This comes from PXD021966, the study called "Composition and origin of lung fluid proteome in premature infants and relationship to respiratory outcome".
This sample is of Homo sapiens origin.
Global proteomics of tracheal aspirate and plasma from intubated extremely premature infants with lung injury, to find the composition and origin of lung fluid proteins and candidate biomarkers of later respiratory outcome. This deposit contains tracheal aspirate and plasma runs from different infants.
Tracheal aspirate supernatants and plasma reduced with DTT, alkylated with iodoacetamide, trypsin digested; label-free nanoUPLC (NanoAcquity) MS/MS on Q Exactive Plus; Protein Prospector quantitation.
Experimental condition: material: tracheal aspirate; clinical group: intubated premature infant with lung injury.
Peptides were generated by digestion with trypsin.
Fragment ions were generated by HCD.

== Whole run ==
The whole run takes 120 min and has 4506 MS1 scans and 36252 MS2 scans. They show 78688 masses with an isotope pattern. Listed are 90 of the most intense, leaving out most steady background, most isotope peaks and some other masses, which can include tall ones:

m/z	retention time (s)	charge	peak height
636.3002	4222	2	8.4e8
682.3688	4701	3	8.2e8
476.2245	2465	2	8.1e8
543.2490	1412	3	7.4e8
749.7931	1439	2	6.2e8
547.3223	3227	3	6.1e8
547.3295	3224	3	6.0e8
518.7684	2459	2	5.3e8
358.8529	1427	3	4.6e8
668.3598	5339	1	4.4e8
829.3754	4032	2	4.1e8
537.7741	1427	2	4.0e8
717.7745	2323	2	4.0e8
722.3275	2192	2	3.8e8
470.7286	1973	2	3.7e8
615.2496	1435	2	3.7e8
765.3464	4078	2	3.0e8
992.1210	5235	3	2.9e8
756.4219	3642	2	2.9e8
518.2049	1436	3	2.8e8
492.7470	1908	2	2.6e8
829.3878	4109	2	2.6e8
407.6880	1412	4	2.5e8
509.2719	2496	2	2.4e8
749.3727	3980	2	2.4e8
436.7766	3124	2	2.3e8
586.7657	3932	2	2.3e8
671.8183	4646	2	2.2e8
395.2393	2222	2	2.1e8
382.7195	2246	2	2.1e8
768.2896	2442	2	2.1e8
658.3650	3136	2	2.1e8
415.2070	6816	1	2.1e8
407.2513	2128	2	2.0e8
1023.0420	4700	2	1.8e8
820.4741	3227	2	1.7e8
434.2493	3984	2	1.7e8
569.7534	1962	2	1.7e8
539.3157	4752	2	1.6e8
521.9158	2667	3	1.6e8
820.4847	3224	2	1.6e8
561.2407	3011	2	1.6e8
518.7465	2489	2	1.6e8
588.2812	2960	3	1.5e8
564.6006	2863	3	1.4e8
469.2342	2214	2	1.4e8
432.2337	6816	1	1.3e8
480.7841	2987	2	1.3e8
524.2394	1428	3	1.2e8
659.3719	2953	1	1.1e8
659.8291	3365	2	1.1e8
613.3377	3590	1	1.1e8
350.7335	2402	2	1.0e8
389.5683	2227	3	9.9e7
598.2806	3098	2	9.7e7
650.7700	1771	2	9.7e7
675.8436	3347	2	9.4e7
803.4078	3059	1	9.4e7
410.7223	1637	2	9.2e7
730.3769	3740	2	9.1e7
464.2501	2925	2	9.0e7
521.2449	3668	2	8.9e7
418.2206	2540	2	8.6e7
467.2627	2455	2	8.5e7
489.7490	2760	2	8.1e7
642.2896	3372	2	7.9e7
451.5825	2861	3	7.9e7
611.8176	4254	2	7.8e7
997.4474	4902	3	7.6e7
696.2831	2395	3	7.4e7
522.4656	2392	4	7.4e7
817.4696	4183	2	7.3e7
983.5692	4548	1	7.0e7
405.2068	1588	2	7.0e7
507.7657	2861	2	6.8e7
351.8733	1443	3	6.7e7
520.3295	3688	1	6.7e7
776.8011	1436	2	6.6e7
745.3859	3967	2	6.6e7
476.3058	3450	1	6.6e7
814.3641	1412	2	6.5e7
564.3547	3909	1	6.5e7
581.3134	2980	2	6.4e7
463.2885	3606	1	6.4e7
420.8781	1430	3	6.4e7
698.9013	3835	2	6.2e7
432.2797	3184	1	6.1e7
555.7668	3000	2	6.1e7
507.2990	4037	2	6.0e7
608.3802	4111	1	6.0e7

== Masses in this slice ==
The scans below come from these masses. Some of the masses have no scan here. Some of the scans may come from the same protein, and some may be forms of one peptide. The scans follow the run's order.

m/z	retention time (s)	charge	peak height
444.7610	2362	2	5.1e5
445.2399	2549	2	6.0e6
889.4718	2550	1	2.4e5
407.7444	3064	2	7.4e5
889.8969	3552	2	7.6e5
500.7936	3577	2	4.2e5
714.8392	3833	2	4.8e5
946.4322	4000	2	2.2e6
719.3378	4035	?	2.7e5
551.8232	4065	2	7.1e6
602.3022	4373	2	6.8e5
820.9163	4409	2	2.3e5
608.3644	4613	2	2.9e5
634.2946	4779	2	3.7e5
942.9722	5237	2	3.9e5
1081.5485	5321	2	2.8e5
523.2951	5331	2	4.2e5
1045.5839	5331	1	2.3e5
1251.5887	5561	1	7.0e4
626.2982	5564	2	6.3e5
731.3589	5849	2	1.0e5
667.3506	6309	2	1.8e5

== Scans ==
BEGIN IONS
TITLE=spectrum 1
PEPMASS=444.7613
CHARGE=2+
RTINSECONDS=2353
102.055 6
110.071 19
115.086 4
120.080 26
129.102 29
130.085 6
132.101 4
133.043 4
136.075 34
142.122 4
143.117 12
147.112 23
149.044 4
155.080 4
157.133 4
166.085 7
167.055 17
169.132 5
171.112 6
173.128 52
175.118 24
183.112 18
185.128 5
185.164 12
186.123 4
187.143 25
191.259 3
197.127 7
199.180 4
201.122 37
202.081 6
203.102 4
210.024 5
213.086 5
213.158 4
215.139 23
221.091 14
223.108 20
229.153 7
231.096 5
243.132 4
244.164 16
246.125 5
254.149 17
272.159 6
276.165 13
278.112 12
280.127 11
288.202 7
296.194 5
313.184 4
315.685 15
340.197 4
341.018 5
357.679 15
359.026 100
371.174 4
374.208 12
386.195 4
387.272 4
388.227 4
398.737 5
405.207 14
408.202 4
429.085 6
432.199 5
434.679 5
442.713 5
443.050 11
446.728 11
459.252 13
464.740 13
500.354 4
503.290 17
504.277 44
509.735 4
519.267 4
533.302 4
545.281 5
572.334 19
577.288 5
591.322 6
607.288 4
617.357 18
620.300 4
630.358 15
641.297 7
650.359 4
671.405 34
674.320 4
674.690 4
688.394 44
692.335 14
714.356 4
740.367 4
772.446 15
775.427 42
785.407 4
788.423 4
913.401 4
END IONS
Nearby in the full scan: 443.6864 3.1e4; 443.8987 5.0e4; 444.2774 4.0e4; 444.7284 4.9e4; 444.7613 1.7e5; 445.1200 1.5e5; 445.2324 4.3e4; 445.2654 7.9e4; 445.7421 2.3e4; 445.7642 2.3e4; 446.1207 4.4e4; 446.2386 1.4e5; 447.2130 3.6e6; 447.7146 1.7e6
Assignments:
* 173.13 = a2+
* 688.39 = y6+
* 504.28 = y4+
* 775.43 = y7+
* 201.12 = b2+
* 175.12 = y1+
* 183.11 = b2-H2O+
* 617.36 = y5+
* 254.15 = b3-H2O+
* 244.16 = a3+
* 405.21 = y3+
* 276.17 = y2+
* 272.16 = b3+
* 102.06 = immonium E
Proposed peptide: LSALVETR
How sure: 99%
Protein: Alpha-1-antichymotrypsin (SERPINA3, P01011)

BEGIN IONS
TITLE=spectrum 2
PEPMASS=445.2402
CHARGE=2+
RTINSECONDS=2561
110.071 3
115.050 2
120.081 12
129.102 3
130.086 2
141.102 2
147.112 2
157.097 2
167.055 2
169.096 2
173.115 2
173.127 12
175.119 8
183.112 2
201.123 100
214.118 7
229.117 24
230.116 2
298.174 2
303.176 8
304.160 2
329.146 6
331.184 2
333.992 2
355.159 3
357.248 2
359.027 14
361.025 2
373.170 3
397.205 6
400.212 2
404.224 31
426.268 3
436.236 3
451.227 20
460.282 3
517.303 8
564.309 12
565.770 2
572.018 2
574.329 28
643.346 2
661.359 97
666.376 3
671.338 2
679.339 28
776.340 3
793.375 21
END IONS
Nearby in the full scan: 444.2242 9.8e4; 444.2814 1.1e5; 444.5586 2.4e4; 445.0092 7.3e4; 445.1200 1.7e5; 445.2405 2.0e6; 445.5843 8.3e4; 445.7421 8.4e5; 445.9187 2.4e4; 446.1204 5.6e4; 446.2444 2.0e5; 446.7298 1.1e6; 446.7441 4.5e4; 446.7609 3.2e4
Assignments:
* 201.12 = a2+
* 661.36 = y7+
* 404.22 = y4+
* 574.33 = y6+
* 229.12 = b2+
* 517.30 = y5+
* 175.12 = y1+
* 303.18 = y3+
* 355.16 = b4-H2O+
* 436.24 = precursor-H2O++
* 373.17 = b4+
* 643.35 = y7-H2O+
* 331.18 = y7++
Proposed peptide: DLSGITGAR
How sure: 99%
Protein: Alpha-1-antichymotrypsin (SERPINA3, P01011)

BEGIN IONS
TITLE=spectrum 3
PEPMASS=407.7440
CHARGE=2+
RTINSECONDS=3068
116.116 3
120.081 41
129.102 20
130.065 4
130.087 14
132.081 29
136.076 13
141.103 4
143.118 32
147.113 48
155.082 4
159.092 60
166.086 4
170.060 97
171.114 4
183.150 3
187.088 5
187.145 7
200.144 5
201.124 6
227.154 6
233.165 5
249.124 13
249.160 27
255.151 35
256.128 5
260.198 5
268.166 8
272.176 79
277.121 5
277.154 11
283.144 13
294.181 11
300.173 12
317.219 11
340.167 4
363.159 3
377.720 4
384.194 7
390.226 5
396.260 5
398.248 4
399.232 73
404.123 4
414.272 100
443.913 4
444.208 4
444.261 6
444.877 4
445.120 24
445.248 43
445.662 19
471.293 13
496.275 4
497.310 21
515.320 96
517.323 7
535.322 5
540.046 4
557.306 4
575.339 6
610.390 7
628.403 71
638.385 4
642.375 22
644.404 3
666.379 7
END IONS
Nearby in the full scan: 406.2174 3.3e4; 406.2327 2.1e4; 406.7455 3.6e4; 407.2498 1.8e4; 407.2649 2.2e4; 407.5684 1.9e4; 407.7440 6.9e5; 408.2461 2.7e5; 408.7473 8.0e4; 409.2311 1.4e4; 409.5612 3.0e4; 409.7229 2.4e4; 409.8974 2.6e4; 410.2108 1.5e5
Assignments:
* 414.27 = y4+
* 515.32 = y5+
* 272.18 = a2+
* 399.23 = precursor-NH3++
* 628.40 = y6+
* 159.09 = immonium W
* 147.11 = y1+
* 143.12 = GL-CO internal
* 249.16 = y5-H2O++
* 497.31 = y5-H2O+
* 129.10 = y1-H2O+
* 130.09 = y1-NH3+
* 300.17 = b2+
* 317.22 = y3+
* 268.17 = PGL internal
* 610.39 = y6-H2O+
* 260.20 = y2+
* 396.26 = y4-H2O+
* 256.13 = TPG internal
* 155.08 = PG internal
* 171.11 = GL internal
Proposed peptide: WITPGLK
How sure: 99%
Protein: Alpha-1B-glycoprotein (A1BG, P04217)

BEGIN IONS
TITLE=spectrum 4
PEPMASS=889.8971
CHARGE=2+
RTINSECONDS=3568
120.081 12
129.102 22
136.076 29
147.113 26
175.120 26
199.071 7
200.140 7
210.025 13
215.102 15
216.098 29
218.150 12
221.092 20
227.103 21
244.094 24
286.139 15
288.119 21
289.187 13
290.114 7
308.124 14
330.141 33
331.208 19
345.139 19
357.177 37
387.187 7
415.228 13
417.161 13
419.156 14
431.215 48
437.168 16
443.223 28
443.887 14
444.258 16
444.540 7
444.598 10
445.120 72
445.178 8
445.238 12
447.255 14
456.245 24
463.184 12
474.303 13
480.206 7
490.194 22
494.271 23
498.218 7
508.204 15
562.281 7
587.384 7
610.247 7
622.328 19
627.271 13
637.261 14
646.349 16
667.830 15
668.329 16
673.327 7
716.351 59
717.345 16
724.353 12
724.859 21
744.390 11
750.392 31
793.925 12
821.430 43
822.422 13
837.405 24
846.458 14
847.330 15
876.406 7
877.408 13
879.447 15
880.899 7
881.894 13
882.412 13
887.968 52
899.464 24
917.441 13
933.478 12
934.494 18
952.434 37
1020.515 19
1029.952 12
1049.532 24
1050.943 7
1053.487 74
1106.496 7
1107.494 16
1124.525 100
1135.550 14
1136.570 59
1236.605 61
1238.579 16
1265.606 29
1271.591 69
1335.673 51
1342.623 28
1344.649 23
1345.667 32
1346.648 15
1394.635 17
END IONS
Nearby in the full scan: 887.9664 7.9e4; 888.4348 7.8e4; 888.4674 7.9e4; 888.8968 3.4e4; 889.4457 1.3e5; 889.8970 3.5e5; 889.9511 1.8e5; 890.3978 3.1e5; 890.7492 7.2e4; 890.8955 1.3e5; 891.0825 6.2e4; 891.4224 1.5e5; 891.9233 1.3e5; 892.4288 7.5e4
Assignments:
* 1124.53 = y11+
* 1053.49 = y10+
* 1271.59 = y12+
* 952.43 = y9+
* 136.08 = immonium Y
* 1342.62 = y13+
* 147.11 = y1+
* 837.41 = y8+
* 490.19 = b5-H2O+
* 129.10 = y1-H2O+
* 288.12 = SEA internal
* 221.09 = b2+
* 345.14 = GSEA internal
* 1107.49 = y11-NH3+
* 437.17 = b4+
* 508.20 = b5+
* 447.26 = y5+
* 308.12 = b3+
* 419.16 = b4-H2O+
* 637.26 = b6-H2O+
* 289.19 = y3+
* 120.08 = immonium F
* 218.15 = y2+
* 880.90 = precursor-H2O++
* 200.14 = y2-H2O+
* 562.28 = y6+
* 480.21 = a5+
* 290.11 = b3-H2O+
Proposed peptide: YGSEAFATDFQDSAAAK
How sure: 99%
Protein: Alpha-1-antichymotrypsin (SERPINA3, P01011)

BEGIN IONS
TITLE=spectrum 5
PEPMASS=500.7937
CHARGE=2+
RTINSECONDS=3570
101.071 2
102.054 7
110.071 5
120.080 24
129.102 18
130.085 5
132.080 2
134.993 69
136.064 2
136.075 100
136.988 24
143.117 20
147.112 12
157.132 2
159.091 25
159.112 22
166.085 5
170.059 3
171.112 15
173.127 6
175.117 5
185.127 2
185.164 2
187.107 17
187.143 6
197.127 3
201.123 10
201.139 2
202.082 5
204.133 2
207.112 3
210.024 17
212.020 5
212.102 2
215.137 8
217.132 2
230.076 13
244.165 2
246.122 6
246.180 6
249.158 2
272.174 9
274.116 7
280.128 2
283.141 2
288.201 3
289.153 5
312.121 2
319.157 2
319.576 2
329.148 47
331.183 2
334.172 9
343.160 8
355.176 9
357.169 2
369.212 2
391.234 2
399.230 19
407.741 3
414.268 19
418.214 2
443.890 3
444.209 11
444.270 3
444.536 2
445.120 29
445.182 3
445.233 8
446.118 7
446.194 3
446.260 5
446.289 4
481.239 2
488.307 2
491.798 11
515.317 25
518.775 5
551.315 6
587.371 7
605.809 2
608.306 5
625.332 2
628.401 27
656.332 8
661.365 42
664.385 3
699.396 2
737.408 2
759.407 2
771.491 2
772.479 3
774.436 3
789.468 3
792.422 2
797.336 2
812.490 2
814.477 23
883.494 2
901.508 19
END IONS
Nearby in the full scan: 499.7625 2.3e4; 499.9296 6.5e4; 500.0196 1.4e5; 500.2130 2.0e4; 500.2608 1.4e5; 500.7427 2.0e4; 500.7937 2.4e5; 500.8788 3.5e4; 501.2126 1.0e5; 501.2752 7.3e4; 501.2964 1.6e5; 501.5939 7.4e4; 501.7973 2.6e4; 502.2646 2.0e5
Compared with scan 3, this peptide measures about 186.10 Da heavier. The peaks in common include that scan's y1+, y4+, y5+ and y6+.
Assignments:
* 628.40 = y6+
* 159.09 = immonium W
* 515.32 = y5+
* 814.48 = y7+
* 159.11 = a2+
* 901.51 = y8+
* 399.23 = y7-NH3++
* 414.27 = y4+
* 129.10 = y1-H2O+
* 187.11 = b2+
* 147.11 = y1+
* 355.18 = b3-H2O+
* 130.09 = y1-NH3+
* 407.74 = y7++
* 249.16 = y5-H2O++
* 883.49 = y8-H2O+
* 369.21 = ITPG internal
Proposed peptide: VSWITPGLK
How sure: 99%
Protein: Alpha-1B-glycoprotein (A1BG, P04217)

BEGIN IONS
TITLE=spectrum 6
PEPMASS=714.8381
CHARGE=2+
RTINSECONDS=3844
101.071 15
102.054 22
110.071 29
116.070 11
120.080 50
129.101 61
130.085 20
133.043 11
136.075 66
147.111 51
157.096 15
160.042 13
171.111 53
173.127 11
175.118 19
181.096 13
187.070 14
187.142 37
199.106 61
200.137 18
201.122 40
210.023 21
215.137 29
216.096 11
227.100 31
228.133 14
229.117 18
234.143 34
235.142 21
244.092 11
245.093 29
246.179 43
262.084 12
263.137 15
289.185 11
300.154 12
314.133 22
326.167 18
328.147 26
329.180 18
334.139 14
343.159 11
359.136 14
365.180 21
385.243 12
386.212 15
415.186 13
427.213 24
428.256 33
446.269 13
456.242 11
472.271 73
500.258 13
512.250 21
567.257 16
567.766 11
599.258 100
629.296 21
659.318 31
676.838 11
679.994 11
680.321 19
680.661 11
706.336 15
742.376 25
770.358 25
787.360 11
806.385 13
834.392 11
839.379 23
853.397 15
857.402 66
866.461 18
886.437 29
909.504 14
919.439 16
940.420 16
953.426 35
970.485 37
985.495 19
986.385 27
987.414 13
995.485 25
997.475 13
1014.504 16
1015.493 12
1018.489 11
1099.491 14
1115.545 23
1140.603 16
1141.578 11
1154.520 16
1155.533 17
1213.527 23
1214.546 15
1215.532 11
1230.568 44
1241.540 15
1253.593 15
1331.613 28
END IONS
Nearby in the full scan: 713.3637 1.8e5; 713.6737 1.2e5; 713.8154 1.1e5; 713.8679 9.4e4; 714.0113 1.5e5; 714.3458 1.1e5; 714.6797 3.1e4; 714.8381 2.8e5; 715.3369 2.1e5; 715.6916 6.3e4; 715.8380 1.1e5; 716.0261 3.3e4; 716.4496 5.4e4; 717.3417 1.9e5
Assignments:
* 129.10 = y1-H2O+
* 199.11 = b2+
* 171.11 = a2+
* 147.11 = y1+
* 120.08 = immonium F
* 1230.57 = y10+
* 234.14 = y2+
* 659.32 = y5+
* 886.44 = y7+
* 1331.61 = y11+
* 770.36 = b7+
* 1115.55 = y9+
* 1213.53 = y10-NH3+
* 314.13 = b3+
* 512.25 = y4+
* 365.18 = y3+
* 130.09 = y1-NH3+
* 1014.50 = y8+
* 101.07 = immonium Q
* 706.34 = precursor-NH3++
* 181.10 = b2-H2O+
* 415.19 = b4+
* 997.48 = y8-NH3+
Proposed peptide: PTDTQNIFFMSK
How sure: 99%
Protein: Alpha-1-antichymotrypsin (SERPINA3, P01011)

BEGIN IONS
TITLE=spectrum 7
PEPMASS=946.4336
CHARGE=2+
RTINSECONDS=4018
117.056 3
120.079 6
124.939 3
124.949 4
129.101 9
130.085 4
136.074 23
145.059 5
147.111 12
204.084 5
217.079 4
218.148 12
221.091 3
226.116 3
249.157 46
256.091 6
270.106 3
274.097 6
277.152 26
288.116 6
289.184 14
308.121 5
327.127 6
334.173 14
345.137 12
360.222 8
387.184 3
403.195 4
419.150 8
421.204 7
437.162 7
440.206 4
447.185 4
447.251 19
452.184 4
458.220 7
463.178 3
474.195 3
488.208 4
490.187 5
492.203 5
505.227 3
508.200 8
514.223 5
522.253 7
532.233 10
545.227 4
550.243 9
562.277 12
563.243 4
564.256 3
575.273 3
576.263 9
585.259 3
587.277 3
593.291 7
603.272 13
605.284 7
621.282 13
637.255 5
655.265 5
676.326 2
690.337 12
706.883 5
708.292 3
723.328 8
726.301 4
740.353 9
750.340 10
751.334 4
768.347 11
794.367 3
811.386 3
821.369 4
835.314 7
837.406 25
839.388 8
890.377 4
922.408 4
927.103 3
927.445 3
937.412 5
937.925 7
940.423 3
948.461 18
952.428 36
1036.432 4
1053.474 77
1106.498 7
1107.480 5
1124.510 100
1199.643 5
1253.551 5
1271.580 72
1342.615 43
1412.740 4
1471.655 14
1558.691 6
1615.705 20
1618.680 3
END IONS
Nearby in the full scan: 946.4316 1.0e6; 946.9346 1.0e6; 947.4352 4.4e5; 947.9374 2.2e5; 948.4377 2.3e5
Against scan 4, the neutral mass is about 113.07 Da heavier. The peaks in common include that scan's y5+, y6+, y8+, y9+, y10+, y11+, y12+ and y13+. Moved by the same mass: that scan's b2+ to 334.17 (b3+ here), b3+ to 421.20 (b4+ here), b4+ to 550.24 (b5+ here), b5+ to 621.28 (b6+ here).
Assignments:
* 1124.51 = y11+
* 1053.47 = y10+
* 1271.58 = y12+
* 249.16 = a2+
* 1342.62 = y13+
* 952.43 = y9+
* 277.15 = b2+
* 837.41 = y8+
* 136.07 = immonium Y
* 1615.71 = y16+
* 447.25 = y5+
* 289.18 = y3+
* 1471.66 = y14+
* 334.17 = b3+
* 621.28 = b6+
* 603.27 = b6-H2O+
* 345.14 = GSEA internal
* 690.34 = y7+
* 147.11 = y1+
* 562.28 = y6+
* 218.15 = y2+
* 768.35 = b7+
* 750.34 = b7-H2O+
* 532.23 = b5-H2O+
* 129.10 = y1-H2O+
* 550.24 = b5+
* 740.35 = a7+
* 839.39 = b8+
* 360.22 = y4+
* 1106.50 = y11-H2O+
* 593.29 = a6+
* 437.16 = YGSE internal
* 522.25 = a5+
* 421.20 = b4+
* 937.93 = precursor-NH3++
* 120.08 = immonium F
* 288.12 = SEA internal
* 1558.69 = y15+
* 492.20 = TDFQ internal
* 1107.48 = y11-NH3+
* 145.06 = GS internal
* 308.12 = YGS internal
* 821.37 = b8-H2O+
* 403.20 = b4-H2O+
* 217.08 = SE internal
* 130.09 = y1-NH3+
* 940.42 = b9+
* 270.11 = SEA-H2O internal
* 811.39 = a8+
* 221.09 = YG internal
Proposed peptide: LYGSEAFATDFQDSAAAK
How sure: 99%
Protein: Alpha-1-antichymotrypsin (SERPINA3, P01011)

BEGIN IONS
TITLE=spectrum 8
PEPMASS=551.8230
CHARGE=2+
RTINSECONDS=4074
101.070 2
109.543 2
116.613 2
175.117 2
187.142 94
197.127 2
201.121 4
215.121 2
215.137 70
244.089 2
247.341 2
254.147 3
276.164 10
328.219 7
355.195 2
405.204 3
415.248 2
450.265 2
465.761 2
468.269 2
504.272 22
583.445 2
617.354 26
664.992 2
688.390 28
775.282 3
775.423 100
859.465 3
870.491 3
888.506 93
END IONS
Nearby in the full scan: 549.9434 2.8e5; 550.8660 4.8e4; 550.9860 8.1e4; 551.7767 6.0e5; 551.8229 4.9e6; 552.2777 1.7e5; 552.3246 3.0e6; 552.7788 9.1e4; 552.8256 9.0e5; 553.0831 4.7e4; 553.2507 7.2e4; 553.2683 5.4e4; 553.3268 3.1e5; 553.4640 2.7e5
Compared with scan 1, the neutral mass is about 214.12 Da heavier. The peaks in common include scan 1's y1+, y2+, y3+, y4+, y5+, y6+ and y7+. Shifted by that mass: that scan's b2+ to 415.25 (b4+ here).
Assignments:
* 775.42 = y7+
* 187.14 = a2+
* 888.51 = y8+
* 215.14 = b2+
* 688.39 = y6+
* 617.35 = y5+
* 504.27 = y4+
* 276.16 = y2+
* 328.22 = b3+
* 201.12 = LS internal
* 405.20 = y3+
* 870.49 = y8-H2O+
* 415.25 = b4+
* 175.12 = y1+
* 197.13 = b2-H2O+
Proposed peptide: TLLSALVETR
How sure: 99%
Protein: Alpha-1-antichymotrypsin (SERPINA3, P01011)

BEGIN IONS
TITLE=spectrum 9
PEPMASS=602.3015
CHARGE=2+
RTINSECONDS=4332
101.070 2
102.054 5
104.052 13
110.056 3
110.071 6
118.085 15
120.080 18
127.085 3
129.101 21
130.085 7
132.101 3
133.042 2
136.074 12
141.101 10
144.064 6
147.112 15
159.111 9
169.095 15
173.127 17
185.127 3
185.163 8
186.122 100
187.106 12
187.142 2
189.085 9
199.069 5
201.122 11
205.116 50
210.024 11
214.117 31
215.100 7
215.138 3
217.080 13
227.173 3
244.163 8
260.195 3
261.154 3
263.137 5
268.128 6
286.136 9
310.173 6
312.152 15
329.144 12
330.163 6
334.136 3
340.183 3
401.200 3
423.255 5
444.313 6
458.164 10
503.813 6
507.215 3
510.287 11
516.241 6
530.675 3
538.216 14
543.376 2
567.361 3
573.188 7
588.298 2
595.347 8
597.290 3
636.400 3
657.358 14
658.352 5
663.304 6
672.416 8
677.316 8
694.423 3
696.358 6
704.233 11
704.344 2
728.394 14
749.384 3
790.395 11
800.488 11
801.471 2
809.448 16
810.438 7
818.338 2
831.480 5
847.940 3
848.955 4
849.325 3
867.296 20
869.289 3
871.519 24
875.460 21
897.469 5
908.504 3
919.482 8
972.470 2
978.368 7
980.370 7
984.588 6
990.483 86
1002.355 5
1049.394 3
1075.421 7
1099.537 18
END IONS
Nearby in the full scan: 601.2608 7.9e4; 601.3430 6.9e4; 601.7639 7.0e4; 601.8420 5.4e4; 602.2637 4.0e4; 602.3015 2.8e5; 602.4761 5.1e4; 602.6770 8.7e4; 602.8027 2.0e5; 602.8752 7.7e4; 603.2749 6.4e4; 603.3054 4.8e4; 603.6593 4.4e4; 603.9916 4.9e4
Assignments:
* 186.12 = a2+
* 990.48 = y8+
* 214.12 = b2+
* 129.10 = y1-H2O+
* 875.46 = y7+
* 120.08 = immonium F
* 147.11 = y1+
* 728.39 = y6+
* 657.36 = y5+
* 136.07 = immonium Y
* 329.14 = b3+
* 510.29 = y4+
* 130.09 = y1-NH3+
* 310.17 = y2+
* 423.26 = y3+
* 334.14 = DFA internal
* 972.47 = y8-H2O+
Proposed peptide: NVDFAFSLYK
How sure: 99%
Protein: Alpha-1-antichymotrypsin (SERPINA3, P01011) (or a close relative)

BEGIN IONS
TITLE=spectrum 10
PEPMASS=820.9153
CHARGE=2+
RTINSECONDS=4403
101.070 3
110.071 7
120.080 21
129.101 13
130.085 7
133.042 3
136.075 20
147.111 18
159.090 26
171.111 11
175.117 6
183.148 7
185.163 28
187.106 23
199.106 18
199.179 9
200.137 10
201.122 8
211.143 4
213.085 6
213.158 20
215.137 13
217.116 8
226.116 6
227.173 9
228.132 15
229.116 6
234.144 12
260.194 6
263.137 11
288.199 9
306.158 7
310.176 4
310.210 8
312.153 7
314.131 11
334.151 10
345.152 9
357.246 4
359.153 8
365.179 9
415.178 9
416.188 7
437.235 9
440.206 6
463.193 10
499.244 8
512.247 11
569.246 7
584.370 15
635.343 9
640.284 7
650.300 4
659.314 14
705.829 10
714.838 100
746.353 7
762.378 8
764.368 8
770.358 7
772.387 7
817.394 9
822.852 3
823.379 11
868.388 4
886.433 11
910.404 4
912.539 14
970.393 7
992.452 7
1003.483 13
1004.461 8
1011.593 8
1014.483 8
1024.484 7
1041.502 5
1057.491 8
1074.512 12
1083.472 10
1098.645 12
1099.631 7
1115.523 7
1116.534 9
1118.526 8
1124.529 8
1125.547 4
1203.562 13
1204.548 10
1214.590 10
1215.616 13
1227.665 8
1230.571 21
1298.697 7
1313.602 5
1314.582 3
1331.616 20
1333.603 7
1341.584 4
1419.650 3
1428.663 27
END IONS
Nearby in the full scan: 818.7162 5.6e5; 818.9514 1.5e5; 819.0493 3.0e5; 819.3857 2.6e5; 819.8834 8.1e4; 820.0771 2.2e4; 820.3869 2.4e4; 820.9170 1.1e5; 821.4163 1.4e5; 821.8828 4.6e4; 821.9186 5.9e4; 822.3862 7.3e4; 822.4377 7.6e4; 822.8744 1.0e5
Relative to scan 6, this peptide measures about 212.15 Da heavier. The peaks in common include that scan's y2+, y3+, y4+, y5+, y7+, y8+, y10+ and y11+.
Assignments:
* 714.84 = y12++
* 185.16 = a2+
* 1428.66 = y12+
* 120.08 = immonium F
* 1230.57 = y10+
* 1331.62 = y11+
* 213.16 = b2+
* 147.11 = y1+
* 659.31 = y5+
* 129.10 = y1-H2O+
* 234.14 = y2+
* 512.25 = y4+
* 886.43 = y7+
* 314.13 = PTD internal
* 705.83 = y12-H2O++
* 365.18 = y3+
* 415.18 = PTDT internal
* 1014.48 = y8+
* 310.21 = b3+
* 764.37 = y13++
* 217.12 = y2-NH3+
* 499.24 = y8-NH3++
* 130.09 = y1-NH3+
* 772.39 = y6+
* 1313.60 = y11-H2O+
* 1314.58 = y11-NH3+
* 101.07 = immonium Q
Proposed peptide: IVPTDTQNIFFMSK
How sure: 99%
Protein: Alpha-1-antichymotrypsin (SERPINA3, P01011)

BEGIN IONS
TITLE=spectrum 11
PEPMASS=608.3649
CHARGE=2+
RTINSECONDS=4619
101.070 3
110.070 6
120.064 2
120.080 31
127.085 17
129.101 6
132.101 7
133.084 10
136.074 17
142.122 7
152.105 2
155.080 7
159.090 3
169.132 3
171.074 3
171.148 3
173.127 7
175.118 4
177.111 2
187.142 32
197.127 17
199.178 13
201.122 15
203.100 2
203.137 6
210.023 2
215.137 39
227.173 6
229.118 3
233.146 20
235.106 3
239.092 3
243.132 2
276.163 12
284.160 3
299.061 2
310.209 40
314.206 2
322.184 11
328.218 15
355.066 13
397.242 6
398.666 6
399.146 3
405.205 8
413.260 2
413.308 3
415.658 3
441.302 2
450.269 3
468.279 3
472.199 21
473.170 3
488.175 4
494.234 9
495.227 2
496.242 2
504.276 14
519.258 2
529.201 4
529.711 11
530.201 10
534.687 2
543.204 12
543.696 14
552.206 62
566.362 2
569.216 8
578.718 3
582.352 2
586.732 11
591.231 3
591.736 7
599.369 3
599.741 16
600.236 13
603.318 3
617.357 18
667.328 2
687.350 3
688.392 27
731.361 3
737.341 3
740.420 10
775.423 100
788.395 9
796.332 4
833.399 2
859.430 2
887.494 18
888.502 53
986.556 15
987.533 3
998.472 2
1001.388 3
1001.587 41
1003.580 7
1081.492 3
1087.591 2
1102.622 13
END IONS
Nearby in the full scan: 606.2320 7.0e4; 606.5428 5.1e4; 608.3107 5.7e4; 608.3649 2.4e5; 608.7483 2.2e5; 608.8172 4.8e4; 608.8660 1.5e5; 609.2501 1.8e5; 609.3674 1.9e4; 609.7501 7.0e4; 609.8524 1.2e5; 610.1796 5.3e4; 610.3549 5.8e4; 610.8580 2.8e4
Compared with scan 8, the neutral mass is about 113.08 Da heavier. Shared peaks include scan 8's y1+, y2+, y3+, y4+, y5+, y6+, y7+ and y8+. Moved by the same mass: scan 8's b2+ to 328.22 (b3+ here), b3+ to 441.30 (b4+ here).
Assignments:
* 775.42 = y7+
* 888.50 = y8+
* 1001.59 = y9+
* 310.21 = b3-H2O+
* 215.14 = b2+
* 187.14 = a2+
* 688.39 = y6+
* 617.36 = y5+
* 197.13 = b2-H2O+
* 328.22 = b3+
* 201.12 = LS internal
* 504.28 = y4+
* 199.18 = LL-CO internal
* 276.16 = y2+
* 405.21 = y3+
* 173.13 = LS-CO internal
* 227.17 = LL internal
* 175.12 = y1+
* 413.31 = a4+
* 599.37 = b6+
* 229.12 = VE internal
* 441.30 = b4+
* 314.21 = LLS internal
Proposed peptide: ITLLSALVETR
How sure: 99%
Protein: Alpha-1-antichymotrypsin (SERPINA3, P01011)

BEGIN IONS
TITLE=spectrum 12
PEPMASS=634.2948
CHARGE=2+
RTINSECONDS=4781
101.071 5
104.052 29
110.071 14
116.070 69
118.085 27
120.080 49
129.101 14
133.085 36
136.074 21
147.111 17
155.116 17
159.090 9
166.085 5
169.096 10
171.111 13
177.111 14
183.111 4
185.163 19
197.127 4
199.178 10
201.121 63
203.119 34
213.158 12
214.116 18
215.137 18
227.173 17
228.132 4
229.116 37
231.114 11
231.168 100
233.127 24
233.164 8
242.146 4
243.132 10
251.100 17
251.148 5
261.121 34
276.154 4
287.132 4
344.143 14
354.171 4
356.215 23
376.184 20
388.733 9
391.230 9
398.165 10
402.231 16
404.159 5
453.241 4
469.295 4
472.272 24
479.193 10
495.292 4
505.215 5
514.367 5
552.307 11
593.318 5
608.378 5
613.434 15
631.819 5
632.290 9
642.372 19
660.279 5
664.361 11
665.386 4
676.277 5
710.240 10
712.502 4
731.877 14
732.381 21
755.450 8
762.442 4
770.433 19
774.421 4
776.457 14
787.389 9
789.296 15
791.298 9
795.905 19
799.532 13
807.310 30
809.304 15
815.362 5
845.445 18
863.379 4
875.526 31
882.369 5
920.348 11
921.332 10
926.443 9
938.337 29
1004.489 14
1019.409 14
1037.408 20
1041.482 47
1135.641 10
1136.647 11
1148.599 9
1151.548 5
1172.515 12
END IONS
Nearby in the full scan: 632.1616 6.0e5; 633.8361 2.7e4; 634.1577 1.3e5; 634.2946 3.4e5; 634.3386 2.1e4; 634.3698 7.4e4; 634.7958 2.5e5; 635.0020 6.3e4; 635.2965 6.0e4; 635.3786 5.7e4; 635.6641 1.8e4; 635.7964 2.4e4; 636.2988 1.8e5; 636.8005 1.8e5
Assignments:
* 231.17 = y2+
* 201.12 = a2+
* 229.12 = b2+
* 807.31 = b7+
* 938.34 = b8+
* 104.05 = immonium M
* 118.09 = y1+
* 1037.41 = b9+
* 789.30 = b7-H2O+
* 344.14 = b3+
* 1019.41 = b9-H2O+
* 213.16 = y2-H2O+
* 920.35 = b8-H2O+
* 921.33 = b8-NH3+
* 479.19 = TM[+15.9949]MV internal
* 101.07 = immonium Q
* 660.28 = b6+
Proposed peptide: DLDSQTM[+15.9949]MVLV
How sure: 99%
Protein: Alpha-1-antichymotrypsin (SERPINA3, P01011)

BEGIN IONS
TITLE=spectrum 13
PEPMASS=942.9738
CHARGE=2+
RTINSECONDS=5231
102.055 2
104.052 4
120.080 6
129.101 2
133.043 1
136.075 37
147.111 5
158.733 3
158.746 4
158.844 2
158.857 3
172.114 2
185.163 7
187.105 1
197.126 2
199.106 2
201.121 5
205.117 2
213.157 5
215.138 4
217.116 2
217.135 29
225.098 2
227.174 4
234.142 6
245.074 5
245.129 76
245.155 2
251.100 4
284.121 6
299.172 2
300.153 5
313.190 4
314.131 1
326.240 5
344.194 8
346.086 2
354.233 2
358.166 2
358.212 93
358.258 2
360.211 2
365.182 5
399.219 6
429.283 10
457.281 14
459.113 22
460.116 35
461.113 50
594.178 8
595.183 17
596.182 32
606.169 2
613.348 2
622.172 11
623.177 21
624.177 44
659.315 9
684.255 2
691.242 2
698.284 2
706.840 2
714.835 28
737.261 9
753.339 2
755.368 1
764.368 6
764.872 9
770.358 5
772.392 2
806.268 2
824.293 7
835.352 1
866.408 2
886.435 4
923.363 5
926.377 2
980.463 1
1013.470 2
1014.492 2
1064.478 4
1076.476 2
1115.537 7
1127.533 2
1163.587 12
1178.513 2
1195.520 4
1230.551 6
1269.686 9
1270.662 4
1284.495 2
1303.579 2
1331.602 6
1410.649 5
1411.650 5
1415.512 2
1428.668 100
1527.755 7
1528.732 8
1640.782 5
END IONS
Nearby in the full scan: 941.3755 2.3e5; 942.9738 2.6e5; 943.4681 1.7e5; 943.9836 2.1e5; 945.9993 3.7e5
Against scan 10, the neutral mass is about 244.12 Da heavier. Recurring here: that scan's y6+, y7+, y8+, y10+, y11+, y12+, y12++ and y13++. Shifted by that mass: scan 10's b2+ to 457.28 (b4+ here).
Assignments:
* 1428.67 = y12+
* 358.21 = b3+
* 245.13 = b2+
* 217.14 = a2+
* 714.84 = y12++
* 457.28 = b4+
* 429.28 = a4+
* 659.32 = y5+
* 764.87 = y13++ isotope
* 1527.76 = y13+
* 1115.54 = y9+
* 185.16 = IV-CO internal
* 120.08 = immonium F
* 764.37 = y13++
* 234.14 = y2+
* 1331.60 = y11+
* 1230.55 = y10+
* 213.16 = IV internal
* 1411.65 = y12-NH3+
* 365.18 = y3+
* 1410.65 = y12-H2O+
* 147.11 = y1+
* 326.24 = IIV internal
* 886.44 = y7+
* 227.17 = II internal
* 104.05 = immonium M
* 1014.49 = y8+
* 129.10 = y1-H2O+
* 217.12 = y2-NH3+
* 197.13 = VP internal
* 772.39 = y6+
* 199.11 = PT internal
* 314.13 = PTD internal
* 755.37 = y6-NH3+
Proposed peptide: MIIVPTDTQNIFFMSK
How sure: 99%
Protein: Alpha-1-antichymotrypsin (SERPINA3, P01011)

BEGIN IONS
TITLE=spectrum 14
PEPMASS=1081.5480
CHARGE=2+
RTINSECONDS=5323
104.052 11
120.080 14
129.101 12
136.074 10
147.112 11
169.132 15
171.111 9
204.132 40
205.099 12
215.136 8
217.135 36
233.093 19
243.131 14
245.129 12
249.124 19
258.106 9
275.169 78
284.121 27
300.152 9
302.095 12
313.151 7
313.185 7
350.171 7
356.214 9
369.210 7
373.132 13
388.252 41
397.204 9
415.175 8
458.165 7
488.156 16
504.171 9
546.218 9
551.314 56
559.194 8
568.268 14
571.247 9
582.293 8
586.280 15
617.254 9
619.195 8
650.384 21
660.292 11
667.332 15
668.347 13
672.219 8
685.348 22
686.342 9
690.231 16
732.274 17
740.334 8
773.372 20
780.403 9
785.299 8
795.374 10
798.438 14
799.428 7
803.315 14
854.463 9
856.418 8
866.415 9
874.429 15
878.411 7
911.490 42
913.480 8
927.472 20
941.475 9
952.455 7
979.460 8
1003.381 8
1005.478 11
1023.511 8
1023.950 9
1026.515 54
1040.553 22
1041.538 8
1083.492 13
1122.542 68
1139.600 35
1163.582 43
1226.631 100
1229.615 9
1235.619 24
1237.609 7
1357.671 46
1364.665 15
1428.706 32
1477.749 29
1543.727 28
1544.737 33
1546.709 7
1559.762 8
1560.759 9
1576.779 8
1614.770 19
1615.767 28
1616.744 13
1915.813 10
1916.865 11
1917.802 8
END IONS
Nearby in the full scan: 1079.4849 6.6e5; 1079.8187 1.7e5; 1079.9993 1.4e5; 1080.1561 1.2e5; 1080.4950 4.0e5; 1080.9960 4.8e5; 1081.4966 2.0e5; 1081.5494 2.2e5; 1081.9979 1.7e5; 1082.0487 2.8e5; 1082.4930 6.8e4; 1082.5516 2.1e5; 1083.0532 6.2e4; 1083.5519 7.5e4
Assignments:
* 1122.54 = y10+
* 1477.75 = y13+
* 1235.62 = y11+
* 685.35 = b7+
* 1040.55 = b10+
* 927.47 = b9+
* 249.12 = y2+
* 1364.67 = y12+
* 586.28 = b6+
* 667.33 = b7-H2O+
* 120.08 = immonium F
* 568.27 = b6-H2O+
* 104.05 = immonium M
* 780.40 = y14-NH3++
* 171.11 = b2+
* 300.15 = b3+
* 350.17 = y3+
Proposed peptide: VAEGTQVLELPFKGDDITMV
How sure: 90%
Protein: Antithrombin-III (SERPINC1, P01008)

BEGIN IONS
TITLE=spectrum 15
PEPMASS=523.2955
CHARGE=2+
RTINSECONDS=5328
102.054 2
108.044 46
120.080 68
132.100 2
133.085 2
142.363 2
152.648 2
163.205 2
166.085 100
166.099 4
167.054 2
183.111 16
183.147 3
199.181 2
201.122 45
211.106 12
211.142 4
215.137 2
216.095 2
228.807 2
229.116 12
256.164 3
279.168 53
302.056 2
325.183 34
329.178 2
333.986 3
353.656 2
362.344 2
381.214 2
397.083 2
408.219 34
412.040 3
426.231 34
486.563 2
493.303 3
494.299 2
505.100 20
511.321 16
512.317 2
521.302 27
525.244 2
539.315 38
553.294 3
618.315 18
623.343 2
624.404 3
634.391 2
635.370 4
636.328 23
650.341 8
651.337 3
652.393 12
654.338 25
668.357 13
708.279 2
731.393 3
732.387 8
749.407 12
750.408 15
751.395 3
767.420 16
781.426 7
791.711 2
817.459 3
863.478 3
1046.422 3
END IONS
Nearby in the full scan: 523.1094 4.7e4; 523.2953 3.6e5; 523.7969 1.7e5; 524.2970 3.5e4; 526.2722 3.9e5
Assignments:
* 166.09 = y1+
* 120.08 = immonium F
* 279.17 = y2+
* 201.12 = a2+
* 539.32 = PLNTI internal
* 426.23 = PLNT internal
* 325.18 = PLN internal
* 654.34 = b6+
* 636.33 = b6-H2O+
* 767.42 = b7+
* 749.41 = b7-H2O+
* 652.39 = PLNTII internal
* 211.11 = b2-H2O+
* 229.12 = b2+
* 211.14 = PL internal
* 553.29 = b5+
* 863.48 = b8-NH3+
* 493.30 = y4+
* 183.15 = PL-CO internal
* 216.10 = NT internal
* 329.18 = LNT internal
* 215.14 = TI internal
* 102.05 = a1+
Proposed peptide: EVPLNTIIF
How sure: 98%
Protein: Antithrombin-III (SERPINC1, P01008)

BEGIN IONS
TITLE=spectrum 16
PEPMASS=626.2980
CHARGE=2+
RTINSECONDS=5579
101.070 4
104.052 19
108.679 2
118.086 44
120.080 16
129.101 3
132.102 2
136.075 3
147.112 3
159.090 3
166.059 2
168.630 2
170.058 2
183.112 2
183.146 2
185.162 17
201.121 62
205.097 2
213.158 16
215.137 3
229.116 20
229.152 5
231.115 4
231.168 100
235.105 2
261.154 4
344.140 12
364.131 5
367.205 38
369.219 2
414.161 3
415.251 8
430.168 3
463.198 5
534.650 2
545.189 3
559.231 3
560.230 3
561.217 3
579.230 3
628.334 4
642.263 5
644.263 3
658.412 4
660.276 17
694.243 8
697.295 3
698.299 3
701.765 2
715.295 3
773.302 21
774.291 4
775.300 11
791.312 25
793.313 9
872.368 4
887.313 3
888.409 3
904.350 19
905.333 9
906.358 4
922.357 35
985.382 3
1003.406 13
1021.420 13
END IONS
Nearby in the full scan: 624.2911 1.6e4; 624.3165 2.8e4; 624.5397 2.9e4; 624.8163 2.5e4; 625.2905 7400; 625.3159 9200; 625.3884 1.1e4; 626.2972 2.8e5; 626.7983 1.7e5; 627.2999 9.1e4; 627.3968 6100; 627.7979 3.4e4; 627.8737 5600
Relative to scan 12, the neutral mass is about 15.99 Da lighter. Recurring here: that scan's b2+, b3+, b6+, y1+ and y2+. Moved by the same mass: scan 12's b7+ to 791.31, b8+ to 922.36, b9+ to 1021.42.
Assignments:
* 231.17 = y2+
* 201.12 = a2+
* 118.09 = y1+
* 922.36 = b8+
* 791.31 = b7+
* 773.30 = b7-H2O+
* 229.12 = b2+
* 904.35 = b8-H2O+
* 104.05 = immonium M
* 660.28 = b6+
* 213.16 = y2-H2O+
* 1021.42 = b9+
* 1003.41 = b9-H2O+
* 344.14 = b3+
* 905.33 = b8-NH3+
* 463.20 = TMMV internal
* 364.13 = TMM internal
* 642.26 = b6-H2O+
* 231.12 = MV internal
* 774.29 = b7-NH3+
* 101.07 = immonium Q
* 559.23 = b5+
Proposed peptide: DLDSQTMMVLV
How sure: 99%
Protein: Alpha-1-antichymotrypsin (SERPINA3, P01011)

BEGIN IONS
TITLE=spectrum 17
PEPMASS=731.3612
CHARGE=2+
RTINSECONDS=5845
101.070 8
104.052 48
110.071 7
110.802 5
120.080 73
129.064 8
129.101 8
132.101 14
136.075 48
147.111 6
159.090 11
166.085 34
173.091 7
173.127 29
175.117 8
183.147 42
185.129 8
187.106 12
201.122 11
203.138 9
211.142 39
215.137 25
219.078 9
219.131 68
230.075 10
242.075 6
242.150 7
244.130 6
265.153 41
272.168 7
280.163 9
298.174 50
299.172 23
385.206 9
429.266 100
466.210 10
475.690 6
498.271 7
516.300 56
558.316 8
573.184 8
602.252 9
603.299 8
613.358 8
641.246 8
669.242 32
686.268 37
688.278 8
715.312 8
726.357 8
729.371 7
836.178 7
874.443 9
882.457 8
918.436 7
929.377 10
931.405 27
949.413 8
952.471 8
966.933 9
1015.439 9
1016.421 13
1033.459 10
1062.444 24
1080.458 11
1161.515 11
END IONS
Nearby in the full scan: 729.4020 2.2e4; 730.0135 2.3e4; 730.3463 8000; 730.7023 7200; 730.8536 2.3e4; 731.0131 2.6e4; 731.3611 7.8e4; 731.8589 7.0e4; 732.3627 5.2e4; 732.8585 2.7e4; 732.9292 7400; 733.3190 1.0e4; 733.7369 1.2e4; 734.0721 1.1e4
Assignments:
* 429.27 = y4+
* 120.08 = immonium F
* 219.13 = y2+
* 516.30 = y5+
* 298.17 = LSP internal
* 686.27 = b6+
* 669.24 = b6-NH3+
* 132.10 = y1+
* 1016.42 = b9-NH3+
* 201.12 = y2-H2O+
* 230.08 = b2+
* 280.16 = LSP-H2O internal
* 385.21 = SPLS internal
* 1015.44 = b9-H2O+
* 573.18 = b5+
Proposed peptide: NDNDNIFLSPLSI
How sure: 99%
Protein: Antithrombin-III (SERPINC1, P01008)

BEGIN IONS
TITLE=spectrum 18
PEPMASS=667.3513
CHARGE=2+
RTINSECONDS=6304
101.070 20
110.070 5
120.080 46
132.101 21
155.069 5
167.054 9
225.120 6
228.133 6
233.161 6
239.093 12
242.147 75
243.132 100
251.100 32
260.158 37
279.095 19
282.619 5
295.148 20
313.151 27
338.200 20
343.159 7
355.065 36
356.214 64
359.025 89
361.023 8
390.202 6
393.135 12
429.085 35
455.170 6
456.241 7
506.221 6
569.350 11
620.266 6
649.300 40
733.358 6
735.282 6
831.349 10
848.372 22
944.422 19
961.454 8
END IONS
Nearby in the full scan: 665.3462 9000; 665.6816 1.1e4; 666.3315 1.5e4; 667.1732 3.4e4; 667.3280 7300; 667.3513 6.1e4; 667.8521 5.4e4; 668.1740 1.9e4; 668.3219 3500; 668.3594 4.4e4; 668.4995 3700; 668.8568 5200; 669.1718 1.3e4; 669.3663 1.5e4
Assignments:
* 243.13 = y2-NH3+
* 242.15 = y2-H2O+
* 356.21 = y3-NH3+
* 260.16 = y2+
* 251.10 = a2+
* 848.37 = b7+
* 132.10 = y1+
* 101.07 = immonium Q
* 944.42 = b8-NH3+
* 279.10 = b2+
* 393.14 = b3+
* 831.35 = b7-NH3+
* 961.45 = b8+
* 343.16 = LND internal
* 456.24 = LNDI internal
* 735.28 = b6+
* 506.22 = b4+
* 620.27 = b5+
* 228.13 = NL internal
Proposed peptide: DYNLNDILLQL
How sure: 99%
Protein: Alpha-1-antichymotrypsin (SERPINA3, P01011)

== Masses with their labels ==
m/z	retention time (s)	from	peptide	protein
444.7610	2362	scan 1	LSALVETR	SERPINA3
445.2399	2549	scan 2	DLSGITGAR	SERPINA3
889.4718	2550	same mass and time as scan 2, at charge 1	DLSGITGAR	SERPINA3
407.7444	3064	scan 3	WITPGLK	A1BG
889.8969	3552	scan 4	YGSEAFATDFQDSAAAK	SERPINA3
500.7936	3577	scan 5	VSWITPGLK	A1BG
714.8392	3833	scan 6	PTDTQNIFFMSK	SERPINA3
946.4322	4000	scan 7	LYGSEAFATDFQDSAAAK	SERPINA3
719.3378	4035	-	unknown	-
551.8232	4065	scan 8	TLLSALVETR	SERPINA3
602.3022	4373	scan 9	NVDFAFSLYK	SERPINA3 (or a close relative)
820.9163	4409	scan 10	IVPTDTQNIFFMSK	SERPINA3
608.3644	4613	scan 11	ITLLSALVETR	SERPINA3
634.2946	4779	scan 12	DLDSQTM[+15.9949]MVLV	SERPINA3
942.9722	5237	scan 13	MIIVPTDTQNIFFMSK	SERPINA3
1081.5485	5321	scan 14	VAEGTQVLELPFKGDDITMV	SERPINC1
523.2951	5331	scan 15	EVPLNTIIF	SERPINC1
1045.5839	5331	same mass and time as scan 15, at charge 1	EVPLNTIIF	SERPINC1
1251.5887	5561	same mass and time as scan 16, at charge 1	DLDSQTMMVLV	SERPINA3
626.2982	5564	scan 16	DLDSQTMMVLV	SERPINA3
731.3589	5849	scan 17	NDNDNIFLSPLSI	SERPINC1
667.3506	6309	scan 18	DYNLNDILLQL	SERPINA3

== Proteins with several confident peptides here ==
- Scans 1, 2, 4, 6, 7, 8, 9, 10, 11, 12, 13, 16 and 18: 12 peptides of Alpha-1-antichymotrypsin (SERPINA3, P01011). These scans cover residues 53-62, 160-177, 198-208, 321-331, 342-350, 380-390 and 401-416 of its 423 residues. 1 of the peptides could also come from a close relative.
- Scans 3 and 5: 2 peptides of Alpha-1B-glycoprotein (A1BG, P04217). These scans cover residues 126-134 of its 495 residues.
- Scans 14, 15 and 17: 3 peptides of Antithrombin-III (SERPINC1, P01008). These scans cover residues 103-115, 295-314 and 446-454 of its 464 residues.